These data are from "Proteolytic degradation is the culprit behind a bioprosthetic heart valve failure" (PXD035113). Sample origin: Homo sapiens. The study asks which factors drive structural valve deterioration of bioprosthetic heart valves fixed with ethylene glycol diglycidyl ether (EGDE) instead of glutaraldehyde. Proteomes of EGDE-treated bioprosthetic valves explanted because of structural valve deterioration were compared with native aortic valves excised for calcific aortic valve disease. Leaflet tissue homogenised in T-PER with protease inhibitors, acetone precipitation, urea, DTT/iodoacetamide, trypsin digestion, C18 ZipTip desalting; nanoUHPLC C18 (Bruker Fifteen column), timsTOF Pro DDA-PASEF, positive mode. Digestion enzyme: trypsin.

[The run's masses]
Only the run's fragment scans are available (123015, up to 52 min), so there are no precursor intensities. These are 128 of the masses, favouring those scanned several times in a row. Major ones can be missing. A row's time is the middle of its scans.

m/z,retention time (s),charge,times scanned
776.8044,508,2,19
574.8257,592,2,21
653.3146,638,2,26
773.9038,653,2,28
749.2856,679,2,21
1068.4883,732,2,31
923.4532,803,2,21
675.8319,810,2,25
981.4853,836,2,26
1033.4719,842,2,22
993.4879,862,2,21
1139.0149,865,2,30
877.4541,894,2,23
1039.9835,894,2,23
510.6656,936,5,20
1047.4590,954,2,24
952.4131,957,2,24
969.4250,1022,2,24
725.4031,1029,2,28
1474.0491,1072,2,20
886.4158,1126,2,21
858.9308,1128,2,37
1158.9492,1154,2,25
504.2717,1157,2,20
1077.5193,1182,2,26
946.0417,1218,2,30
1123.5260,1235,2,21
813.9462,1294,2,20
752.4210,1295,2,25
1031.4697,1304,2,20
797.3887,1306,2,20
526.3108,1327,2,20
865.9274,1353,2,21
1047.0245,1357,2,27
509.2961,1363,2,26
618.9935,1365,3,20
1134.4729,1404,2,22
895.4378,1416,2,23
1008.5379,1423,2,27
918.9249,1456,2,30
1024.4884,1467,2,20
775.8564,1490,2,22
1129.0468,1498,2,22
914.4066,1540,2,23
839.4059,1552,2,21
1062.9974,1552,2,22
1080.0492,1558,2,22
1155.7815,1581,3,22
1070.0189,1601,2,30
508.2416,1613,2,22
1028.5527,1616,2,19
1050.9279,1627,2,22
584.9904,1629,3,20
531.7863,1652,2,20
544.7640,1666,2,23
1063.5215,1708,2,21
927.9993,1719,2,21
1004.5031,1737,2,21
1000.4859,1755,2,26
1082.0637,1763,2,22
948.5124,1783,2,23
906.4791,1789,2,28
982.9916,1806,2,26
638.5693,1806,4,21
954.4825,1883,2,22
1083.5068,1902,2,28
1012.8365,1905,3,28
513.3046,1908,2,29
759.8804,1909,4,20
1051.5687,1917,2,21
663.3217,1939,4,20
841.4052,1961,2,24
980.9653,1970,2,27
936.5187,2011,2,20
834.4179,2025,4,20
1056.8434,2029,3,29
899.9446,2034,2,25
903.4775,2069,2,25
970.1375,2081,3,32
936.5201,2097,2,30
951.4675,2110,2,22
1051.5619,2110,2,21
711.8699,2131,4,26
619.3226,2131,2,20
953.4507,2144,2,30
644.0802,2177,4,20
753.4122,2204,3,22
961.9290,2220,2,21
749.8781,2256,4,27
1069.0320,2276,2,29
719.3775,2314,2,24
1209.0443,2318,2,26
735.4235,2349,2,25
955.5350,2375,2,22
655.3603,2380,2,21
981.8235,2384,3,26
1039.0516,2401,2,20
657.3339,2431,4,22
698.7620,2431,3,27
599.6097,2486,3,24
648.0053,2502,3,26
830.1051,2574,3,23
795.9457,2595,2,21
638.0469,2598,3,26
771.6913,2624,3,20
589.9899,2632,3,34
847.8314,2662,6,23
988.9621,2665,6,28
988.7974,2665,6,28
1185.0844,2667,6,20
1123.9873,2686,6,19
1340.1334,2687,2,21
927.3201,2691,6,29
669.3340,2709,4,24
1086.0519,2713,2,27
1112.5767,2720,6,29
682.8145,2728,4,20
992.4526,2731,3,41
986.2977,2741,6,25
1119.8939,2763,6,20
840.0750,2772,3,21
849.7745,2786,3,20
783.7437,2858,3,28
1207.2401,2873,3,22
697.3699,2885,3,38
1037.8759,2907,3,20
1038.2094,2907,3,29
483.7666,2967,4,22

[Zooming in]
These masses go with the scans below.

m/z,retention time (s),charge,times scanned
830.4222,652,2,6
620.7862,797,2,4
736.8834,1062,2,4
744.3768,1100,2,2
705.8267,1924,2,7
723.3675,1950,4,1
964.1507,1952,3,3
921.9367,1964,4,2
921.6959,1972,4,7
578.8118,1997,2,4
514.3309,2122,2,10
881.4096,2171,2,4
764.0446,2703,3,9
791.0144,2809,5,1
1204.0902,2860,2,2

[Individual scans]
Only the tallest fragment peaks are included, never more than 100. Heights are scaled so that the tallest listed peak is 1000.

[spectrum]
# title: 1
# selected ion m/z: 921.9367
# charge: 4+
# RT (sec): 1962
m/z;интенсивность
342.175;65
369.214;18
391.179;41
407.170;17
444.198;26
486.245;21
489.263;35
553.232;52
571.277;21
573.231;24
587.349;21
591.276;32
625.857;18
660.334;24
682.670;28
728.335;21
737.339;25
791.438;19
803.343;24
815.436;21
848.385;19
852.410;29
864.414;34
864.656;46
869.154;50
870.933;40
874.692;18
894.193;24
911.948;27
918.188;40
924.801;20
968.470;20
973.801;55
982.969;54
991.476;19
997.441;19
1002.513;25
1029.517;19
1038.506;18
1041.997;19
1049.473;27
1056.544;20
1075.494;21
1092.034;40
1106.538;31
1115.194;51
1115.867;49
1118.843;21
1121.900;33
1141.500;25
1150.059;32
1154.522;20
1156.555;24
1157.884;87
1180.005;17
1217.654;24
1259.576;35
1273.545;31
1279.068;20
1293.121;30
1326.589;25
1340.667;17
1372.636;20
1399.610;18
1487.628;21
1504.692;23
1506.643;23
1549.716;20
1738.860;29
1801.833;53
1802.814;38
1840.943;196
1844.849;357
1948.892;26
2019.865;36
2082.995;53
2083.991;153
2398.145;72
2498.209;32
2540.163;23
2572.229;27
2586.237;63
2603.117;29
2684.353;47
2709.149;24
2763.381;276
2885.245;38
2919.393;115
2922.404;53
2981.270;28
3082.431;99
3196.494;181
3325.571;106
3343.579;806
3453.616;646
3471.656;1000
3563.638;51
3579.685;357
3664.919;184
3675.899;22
Ions assigned: 1340.67 y13+, 1738.86 y16+, 991.48 y18++, 2083.00 y19+, 1042.00 y19++, 2398.15 y22+, 2919.39 y27+, 973.80 y27+++, 3082.43 y28+, 3196.49 y29+, 3343.58 y30+, 1115.19 y30+++, 3471.66 y31+, 1157.88 y31+++, 342.18 b3+, 852.41 b15++, 982.97 y18-NH3++, 3325.57 y30-H2O+, 3453.62 y31-H2O+
ID: NVQFNYPHTSVTDVTQN(deam)NFHNYFGGSEIVVAGK (very low); or NVQFNYPHTSVTDVTQ(deam)NNFHNYFGGSEIVVAGK (very low)

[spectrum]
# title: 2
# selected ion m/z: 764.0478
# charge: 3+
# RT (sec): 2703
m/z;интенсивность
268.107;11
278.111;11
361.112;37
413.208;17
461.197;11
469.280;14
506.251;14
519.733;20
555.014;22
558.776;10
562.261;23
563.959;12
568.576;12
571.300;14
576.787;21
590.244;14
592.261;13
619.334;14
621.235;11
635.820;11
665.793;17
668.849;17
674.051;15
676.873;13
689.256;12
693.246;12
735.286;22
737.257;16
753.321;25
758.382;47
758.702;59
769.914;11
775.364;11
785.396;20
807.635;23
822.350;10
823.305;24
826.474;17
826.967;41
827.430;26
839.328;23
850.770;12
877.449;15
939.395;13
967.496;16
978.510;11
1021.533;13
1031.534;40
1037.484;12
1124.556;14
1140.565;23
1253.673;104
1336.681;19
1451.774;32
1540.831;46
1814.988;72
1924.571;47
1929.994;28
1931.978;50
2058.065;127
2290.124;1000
Ions assigned: 413.21 y3+, 785.40 y6+, 1140.57 y9+, 1253.67 y10+, 676.87 y11++, 769.91 y13++, 826.47 y14++, 1814.99 y15+, 1929.99 y16+, 361.11 b3+, 839.33 b7+, 1021.53 y17-NH3++, 758.38 p-NH3+++, 2290.12 p+
ID: C(cam)AEDYLSVVLNQLC(cam)VLHEK (very high)

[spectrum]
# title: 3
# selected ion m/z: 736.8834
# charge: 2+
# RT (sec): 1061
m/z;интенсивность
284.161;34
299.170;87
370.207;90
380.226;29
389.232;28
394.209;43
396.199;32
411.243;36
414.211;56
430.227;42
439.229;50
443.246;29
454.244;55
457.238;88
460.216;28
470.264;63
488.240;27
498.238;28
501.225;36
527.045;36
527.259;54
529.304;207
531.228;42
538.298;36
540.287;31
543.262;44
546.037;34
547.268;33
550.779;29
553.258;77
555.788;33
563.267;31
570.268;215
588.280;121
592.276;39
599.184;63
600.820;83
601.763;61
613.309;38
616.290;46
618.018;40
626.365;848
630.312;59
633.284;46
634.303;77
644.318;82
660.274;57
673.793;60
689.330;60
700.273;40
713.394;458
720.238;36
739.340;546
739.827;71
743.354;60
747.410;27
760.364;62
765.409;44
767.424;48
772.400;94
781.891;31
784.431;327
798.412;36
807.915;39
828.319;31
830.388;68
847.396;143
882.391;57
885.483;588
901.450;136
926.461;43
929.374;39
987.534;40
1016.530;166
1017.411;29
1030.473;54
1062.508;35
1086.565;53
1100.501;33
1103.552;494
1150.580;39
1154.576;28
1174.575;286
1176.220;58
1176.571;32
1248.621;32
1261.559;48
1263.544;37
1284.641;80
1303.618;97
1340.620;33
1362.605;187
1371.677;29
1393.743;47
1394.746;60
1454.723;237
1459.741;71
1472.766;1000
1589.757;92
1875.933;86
Ions assigned: 529.30 y5+, 626.37 y6+, 713.39 y7+, 784.43 y8+, 885.48 y9+, 443.25 y9++, 1016.53 y10+, 1103.55 y11+, 1174.58 y12+, 299.17 b3+, 370.21 b4+, 457.24 b5+, 588.28 b6+, 689.33 b7+, 760.36 b8+, 847.40 b9+, 1284.64 y13-H2O+, 439.23 b5-H2O+, 570.27 b6-H2O+, 743.35 b8-NH3+
ID: LGQASMTASPPGSLR (very high)

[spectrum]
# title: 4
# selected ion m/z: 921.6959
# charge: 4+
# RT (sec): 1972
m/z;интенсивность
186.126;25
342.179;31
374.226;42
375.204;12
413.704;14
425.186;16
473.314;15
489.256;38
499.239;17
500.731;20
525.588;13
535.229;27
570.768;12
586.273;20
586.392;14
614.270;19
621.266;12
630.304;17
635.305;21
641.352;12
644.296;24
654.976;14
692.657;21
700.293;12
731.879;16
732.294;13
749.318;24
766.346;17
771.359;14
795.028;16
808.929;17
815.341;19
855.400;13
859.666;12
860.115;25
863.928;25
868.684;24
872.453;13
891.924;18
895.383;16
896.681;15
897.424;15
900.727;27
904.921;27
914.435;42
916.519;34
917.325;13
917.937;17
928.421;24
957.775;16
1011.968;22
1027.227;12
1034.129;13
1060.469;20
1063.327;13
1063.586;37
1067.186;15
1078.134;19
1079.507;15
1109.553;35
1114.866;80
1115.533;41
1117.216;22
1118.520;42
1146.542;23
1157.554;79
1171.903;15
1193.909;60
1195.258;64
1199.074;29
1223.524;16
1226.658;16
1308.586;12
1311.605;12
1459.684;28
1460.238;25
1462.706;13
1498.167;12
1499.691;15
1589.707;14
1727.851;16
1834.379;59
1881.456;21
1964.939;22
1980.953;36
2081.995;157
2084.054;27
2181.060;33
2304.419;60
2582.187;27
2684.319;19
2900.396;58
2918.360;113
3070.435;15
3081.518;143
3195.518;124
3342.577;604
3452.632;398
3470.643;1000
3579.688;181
Ions assigned: 473.31 y5+, 586.39 y6+, 916.52 y10+, 1063.59 y11+, 1226.66 y12+, 1980.95 y18+, 2082.00 y19+, 2181.06 y20+, 1199.07 y22++, 2684.32 y25+, 2918.36 y27+, 1459.68 y27++, 3081.52 y28+, 3195.52 y29+, 3342.58 y30+, 1114.87 y30+++, 3470.64 y31+, 1157.55 y31+++, 342.18 b3+, 766.35 b6+, 500.73 b8++, 917.94 y17-H2O++, 2900.40 y27-H2O+, 3452.63 y31-H2O+, 586.27 b5-NH3+, 749.32 b6-NH3+, 635.31 b11-H2O++, 186.13 a2+, 375.20 internal VQF
ID: NVQFNYPHTSVTDVTQNNFHNYFGGSEIVVAGK (high)

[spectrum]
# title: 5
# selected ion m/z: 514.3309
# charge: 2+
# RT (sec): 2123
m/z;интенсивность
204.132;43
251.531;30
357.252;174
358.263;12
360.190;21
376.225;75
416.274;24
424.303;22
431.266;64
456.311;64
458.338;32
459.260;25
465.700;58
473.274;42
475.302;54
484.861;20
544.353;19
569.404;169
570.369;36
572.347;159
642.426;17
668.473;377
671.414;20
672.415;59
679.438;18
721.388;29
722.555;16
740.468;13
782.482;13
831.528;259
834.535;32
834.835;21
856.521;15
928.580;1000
Ions assigned: 357.25 y3+, 456.31 y4+, 569.40 y5+, 668.47 y6+, 831.53 y7+, 416.27 y7++, 928.58 y8+, 360.19 b3+, 459.26 b4+, 572.35 b5+, 671.41 b6+, 431.27 a4+, 544.35 a5+, 376.23 internal YVI, 473.27 internal PYVI
ID: VPYVIVPLK (very high)

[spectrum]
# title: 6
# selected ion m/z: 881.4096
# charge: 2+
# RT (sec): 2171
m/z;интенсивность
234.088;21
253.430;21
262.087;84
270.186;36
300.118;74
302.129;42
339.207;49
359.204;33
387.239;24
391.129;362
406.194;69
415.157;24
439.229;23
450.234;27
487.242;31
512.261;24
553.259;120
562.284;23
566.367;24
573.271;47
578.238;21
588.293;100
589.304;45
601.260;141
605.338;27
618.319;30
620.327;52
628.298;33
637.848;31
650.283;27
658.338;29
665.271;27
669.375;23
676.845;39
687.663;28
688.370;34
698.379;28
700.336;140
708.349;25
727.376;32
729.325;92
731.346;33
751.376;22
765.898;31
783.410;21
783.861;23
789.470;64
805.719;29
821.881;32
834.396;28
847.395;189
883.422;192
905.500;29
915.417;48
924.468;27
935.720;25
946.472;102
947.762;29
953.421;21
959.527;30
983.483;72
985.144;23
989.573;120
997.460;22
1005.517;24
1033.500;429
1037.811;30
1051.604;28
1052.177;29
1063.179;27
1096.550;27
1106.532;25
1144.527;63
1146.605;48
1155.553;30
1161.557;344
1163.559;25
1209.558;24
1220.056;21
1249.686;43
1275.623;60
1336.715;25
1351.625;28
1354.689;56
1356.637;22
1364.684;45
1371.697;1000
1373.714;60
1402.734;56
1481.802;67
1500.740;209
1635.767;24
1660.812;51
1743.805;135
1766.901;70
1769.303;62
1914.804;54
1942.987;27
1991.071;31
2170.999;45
Ions assigned: 406.19 y4+, 553.26 y5+, 700.34 y6+, 847.40 y7+, 946.47 y8+, 1033.50 y9+, 1161.56 y10+, 1371.70 y12+, 1500.74 y13+, 262.09 b2+, 391.13 b3+, 601.26 b5+, 729.33 b6+, 915.42 b8+, 1209.56 b10+, 1356.64 b11+, 302.13 y3-NH3+, 1144.53 y10-NH3+, 1354.69 y12-NH3+, 821.88 y14-H2O++, 234.09 a2+, 573.27 a5+
ID: TC(cam)EPIQSVFFFSGDK (very high)

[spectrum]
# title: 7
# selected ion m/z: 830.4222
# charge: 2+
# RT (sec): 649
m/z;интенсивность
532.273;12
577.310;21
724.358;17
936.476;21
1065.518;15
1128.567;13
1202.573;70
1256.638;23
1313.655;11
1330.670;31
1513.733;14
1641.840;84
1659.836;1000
Ions assigned: 532.27 y5+, 936.48 y9+, 1065.52 y10+, 1202.57 y11+, 1330.67 y12+, 724.36 b6+, 1128.57 b10+, 1256.64 b11+, 1313.66 b12+, 1513.73 b14+, 577.31 b5-H2O+, 1659.84 p+
ID: LSEKHEGSFIQGAEK (very high)

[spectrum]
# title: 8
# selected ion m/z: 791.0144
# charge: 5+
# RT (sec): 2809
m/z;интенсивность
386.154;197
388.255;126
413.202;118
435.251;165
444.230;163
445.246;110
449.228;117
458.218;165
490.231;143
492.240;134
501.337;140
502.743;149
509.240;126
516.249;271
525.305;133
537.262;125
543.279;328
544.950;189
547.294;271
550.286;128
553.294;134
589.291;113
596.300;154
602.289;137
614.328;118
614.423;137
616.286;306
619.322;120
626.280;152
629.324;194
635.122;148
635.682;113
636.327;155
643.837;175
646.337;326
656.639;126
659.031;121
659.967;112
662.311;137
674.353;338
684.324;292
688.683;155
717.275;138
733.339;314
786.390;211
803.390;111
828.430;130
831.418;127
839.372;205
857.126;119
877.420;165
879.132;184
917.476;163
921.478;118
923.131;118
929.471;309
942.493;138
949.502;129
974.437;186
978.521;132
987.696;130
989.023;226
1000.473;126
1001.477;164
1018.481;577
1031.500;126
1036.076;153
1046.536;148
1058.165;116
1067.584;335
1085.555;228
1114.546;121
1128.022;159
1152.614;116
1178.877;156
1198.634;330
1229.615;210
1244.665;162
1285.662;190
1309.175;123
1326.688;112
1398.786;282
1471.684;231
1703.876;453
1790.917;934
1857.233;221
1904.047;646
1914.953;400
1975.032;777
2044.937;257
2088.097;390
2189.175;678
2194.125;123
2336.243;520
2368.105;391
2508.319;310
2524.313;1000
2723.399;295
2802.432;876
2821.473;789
Ions assigned: 547.29 y4+, 1085.56 y9+, 543.28 y9++, 1198.63 y10+, 1285.66 y11+, 544.95 y14+++, 1703.88 y15+, 1790.92 y16+, 1975.03 y18+, 659.03 y18+++, 2088.10 y19+, 2189.18 y20+, 2336.24 y21+, 2524.31 y23+, 1326.69 y24++, 2723.40 y25+, 978.52 y27+++, 674.35 b6+, 803.39 b7+, 1018.48 b9+, 2802.43 y26-H2O+, 1000.47 b9-H2O+, 1001.48 b9-NH3+, 1114.55 b10-NH3+, 490.23 internal DNFL
ID: ADNFLLENTLPAQSTFTLAISAYALSLGDKTHPQFR (high)

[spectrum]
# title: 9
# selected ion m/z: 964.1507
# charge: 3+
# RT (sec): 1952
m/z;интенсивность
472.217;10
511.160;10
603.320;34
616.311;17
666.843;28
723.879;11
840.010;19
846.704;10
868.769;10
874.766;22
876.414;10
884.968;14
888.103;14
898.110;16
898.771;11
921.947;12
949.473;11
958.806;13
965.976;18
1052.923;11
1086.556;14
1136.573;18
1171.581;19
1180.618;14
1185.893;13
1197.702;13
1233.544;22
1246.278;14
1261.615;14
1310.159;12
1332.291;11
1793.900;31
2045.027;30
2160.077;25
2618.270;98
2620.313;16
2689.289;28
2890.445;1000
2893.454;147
Ions assigned: 2045.03 y17+, 2160.08 y18+, 1261.62 y21++, 1310.16 y22++, 603.32 b6+, 1171.58 y20-NH3++, 2890.45 p+
ID: SLAPYAQDTQEKLNHQLEGLTFQMK (low)

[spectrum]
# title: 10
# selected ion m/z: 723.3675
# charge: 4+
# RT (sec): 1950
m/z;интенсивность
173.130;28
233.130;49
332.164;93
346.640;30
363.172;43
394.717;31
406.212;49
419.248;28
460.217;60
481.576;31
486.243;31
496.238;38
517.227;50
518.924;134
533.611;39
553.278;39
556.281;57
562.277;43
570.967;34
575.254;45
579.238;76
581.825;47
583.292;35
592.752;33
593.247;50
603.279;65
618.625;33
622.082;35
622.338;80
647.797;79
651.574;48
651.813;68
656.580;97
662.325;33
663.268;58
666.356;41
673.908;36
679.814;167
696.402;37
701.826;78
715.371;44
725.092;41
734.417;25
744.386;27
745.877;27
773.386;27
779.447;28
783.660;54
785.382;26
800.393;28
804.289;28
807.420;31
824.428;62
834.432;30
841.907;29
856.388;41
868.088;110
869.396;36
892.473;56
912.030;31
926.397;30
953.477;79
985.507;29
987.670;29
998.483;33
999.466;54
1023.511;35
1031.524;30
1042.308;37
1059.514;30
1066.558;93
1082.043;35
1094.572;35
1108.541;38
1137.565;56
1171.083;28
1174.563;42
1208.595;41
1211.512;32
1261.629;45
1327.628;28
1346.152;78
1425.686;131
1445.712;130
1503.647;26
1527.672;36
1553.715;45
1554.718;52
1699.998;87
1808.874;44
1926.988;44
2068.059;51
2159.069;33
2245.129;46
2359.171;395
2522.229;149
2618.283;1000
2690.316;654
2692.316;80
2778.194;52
Ions assigned: 406.21 y3+, 553.28 y4+, 824.43 y7+, 953.48 y8+, 1066.56 y9+, 2359.17 y20+, 2522.23 y21+, 1261.63 y21++, 2690.32 y23+, 1445.71 b13+, 1926.99 y16-NH3+, 1171.08 y20-H2O++, 173.13 a2+, 460.22 internal PYAQ
ID: SLAPYAQDTQEKLNHQLEGLTFQMK (high)

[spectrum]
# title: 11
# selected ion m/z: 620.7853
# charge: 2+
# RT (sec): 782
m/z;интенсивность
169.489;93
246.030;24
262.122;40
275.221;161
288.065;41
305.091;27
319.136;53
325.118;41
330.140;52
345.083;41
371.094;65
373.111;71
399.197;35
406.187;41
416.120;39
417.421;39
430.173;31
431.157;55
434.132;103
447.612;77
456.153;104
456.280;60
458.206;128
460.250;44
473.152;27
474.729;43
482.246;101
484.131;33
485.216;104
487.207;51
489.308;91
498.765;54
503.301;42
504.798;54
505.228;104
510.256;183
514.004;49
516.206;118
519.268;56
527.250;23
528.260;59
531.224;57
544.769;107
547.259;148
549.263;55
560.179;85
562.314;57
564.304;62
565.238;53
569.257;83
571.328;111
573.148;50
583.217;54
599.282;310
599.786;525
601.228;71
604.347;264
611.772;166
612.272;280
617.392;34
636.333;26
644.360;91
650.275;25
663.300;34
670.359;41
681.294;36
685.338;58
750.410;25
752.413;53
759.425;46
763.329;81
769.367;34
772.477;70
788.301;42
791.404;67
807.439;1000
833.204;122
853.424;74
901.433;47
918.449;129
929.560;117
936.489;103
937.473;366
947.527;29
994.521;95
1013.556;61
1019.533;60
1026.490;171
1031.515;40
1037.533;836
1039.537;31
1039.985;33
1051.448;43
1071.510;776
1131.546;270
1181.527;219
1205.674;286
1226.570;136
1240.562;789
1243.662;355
Ions assigned: 807.44 y6+, 936.49 y7+, 305.09 b3+, 434.13 b4+, 918.45 y7-H2O+, 416.12 b4-H2O+, 611.77 p-H2O++, 612.27 p-NH3++, 1240.56 p+
ID: C(cam)GSETHHTRR (low)

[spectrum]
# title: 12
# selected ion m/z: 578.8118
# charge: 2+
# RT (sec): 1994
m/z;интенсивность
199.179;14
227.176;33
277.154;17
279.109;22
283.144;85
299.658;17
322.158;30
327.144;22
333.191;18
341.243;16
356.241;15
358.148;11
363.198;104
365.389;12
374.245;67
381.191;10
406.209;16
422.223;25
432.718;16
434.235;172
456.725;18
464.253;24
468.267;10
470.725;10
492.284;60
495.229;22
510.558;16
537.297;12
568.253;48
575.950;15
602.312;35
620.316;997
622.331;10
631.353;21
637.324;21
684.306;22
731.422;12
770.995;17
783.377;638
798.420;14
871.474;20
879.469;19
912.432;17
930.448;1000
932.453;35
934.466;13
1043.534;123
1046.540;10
Ions assigned: 930.45 y8+, 1043.53 y9+, 227.18 b2+, 783.38 b7+, 356.24 y3-H2O+, 912.43 y8-H2O+, 456.73 y8-H2O++, 199.18 a2+
ID: ILDSPC(cam)PKAR (moderate)

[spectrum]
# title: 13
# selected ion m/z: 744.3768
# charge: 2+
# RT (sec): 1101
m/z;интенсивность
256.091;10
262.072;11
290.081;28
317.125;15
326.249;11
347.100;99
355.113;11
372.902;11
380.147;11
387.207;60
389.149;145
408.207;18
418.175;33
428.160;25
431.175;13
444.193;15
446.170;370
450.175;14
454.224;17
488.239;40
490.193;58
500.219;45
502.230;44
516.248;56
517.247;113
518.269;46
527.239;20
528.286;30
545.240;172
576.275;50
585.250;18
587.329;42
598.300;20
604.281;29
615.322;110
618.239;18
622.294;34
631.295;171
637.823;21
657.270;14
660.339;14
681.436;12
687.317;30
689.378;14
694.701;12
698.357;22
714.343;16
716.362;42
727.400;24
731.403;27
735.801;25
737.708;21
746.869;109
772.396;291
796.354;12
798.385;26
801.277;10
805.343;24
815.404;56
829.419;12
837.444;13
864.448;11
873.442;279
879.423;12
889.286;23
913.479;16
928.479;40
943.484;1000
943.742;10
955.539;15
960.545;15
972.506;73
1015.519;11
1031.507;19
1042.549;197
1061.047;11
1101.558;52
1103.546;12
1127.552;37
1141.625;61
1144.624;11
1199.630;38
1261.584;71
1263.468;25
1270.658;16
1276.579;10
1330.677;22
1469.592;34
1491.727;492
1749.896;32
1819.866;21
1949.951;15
Ions assigned: 576.28 y5+, 772.40 y7+, 873.44 y8+, 972.51 y9+, 1101.56 y10+, 1261.58 y11+, 631.30 y11++, 387.21 b3+, 516.25 b4+, 615.32 b5+, 716.36 b6+, 622.29 y11-H2O++, 698.36 b6-H2O+, 389.15 internal C(cam)EV, 490.19 internal C(cam)EVT, 502.23 internal LC(cam)EV
ID: LLC(cam)EVTPVSGQER (very high)

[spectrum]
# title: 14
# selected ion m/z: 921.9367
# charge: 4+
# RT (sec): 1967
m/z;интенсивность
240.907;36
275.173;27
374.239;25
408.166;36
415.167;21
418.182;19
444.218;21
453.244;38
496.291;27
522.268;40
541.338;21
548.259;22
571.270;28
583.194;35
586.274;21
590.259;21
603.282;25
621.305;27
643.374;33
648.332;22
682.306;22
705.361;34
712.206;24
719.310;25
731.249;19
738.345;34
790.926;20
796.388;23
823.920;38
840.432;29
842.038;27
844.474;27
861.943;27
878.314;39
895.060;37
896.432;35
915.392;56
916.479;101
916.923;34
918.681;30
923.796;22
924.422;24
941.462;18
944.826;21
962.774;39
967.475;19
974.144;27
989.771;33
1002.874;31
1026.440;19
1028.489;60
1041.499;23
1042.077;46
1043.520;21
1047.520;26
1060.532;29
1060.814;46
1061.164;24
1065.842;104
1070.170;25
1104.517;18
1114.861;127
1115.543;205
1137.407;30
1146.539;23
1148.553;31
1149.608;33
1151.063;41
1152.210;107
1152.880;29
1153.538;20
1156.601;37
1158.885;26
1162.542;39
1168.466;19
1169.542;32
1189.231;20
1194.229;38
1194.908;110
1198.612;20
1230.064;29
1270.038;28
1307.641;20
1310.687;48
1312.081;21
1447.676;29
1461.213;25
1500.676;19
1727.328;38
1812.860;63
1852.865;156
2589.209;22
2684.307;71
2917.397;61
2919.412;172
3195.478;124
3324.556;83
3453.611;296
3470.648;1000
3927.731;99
Ions assigned: 275.17 y3+, 374.24 y4+, 1852.87 y17+, 1041.50 y19++, 1148.55 y21++, 2684.31 y25+, 916.92 b16++, 1104.52 b19++, 1230.06 b21++, 3453.61 y31-H2O+, 1727.33 y31-H2O++
ID: NVQFN(deam)YPHTSVTDVTQNNFHNYFGGSEIVVAGK (very low); or N(deam)VQFNYPHTSVTDVTQNNFHNYFGGSEIVVAGK (very low)

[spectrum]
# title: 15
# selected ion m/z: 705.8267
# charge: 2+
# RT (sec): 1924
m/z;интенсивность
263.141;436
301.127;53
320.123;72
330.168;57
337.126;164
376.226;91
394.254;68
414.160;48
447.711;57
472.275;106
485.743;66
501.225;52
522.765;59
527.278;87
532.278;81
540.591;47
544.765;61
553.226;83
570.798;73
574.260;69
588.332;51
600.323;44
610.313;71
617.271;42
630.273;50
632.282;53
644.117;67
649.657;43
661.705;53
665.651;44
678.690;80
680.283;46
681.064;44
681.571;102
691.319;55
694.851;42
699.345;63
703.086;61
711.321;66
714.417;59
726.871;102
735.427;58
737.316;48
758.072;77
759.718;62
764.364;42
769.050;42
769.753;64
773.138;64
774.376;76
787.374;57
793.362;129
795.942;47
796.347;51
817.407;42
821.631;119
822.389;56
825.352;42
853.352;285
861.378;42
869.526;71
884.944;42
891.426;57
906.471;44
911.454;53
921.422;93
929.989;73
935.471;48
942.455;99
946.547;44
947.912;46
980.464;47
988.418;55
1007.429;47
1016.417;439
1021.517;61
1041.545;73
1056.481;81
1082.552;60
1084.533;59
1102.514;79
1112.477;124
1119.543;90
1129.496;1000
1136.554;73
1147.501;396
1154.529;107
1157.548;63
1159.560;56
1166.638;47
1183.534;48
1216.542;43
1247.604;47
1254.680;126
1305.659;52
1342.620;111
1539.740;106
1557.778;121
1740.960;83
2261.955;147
Ions assigned: no assignments
ID: no confident match

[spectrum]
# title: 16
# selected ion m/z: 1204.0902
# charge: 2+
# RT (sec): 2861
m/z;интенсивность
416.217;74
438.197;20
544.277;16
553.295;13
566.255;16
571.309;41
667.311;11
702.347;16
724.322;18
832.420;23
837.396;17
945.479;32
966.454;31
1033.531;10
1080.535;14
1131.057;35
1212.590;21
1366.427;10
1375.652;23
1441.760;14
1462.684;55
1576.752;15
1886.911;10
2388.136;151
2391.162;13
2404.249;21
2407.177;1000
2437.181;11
Ions assigned: no assignments
ID: no peptide assigned

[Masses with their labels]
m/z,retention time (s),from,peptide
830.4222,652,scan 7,LSEKHEGSFIQGAEK
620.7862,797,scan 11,C(cam)GSETHHTRR (uncertain)
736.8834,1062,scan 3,LGQASMTASPPGSLR
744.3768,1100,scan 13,LLC(cam)EVTPVSGQER
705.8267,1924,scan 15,unassigned
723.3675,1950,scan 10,SLAPYAQDTQEKLNHQLEGLTFQMK
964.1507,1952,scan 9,SLAPYAQDTQEKLNHQLEGLTFQMK (uncertain)
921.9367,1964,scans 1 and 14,NVQFNYPHTSVTDVTQN(deam)NFHNYFGGSEIVVAGK (only a guess)
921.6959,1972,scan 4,NVQFNYPHTSVTDVTQNNFHNYFGGSEIVVAGK
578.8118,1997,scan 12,ILDSPC(cam)PKAR (uncertain)
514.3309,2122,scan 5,VPYVIVPLK
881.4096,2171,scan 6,TC(cam)EPIQSVFFFSGDK
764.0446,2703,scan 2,C(cam)AEDYLSVVLNQLC(cam)VLHEK
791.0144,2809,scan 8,ADNFLLENTLPAQSTFTLAISAYALSLGDKTHPQFR
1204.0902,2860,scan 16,unassigned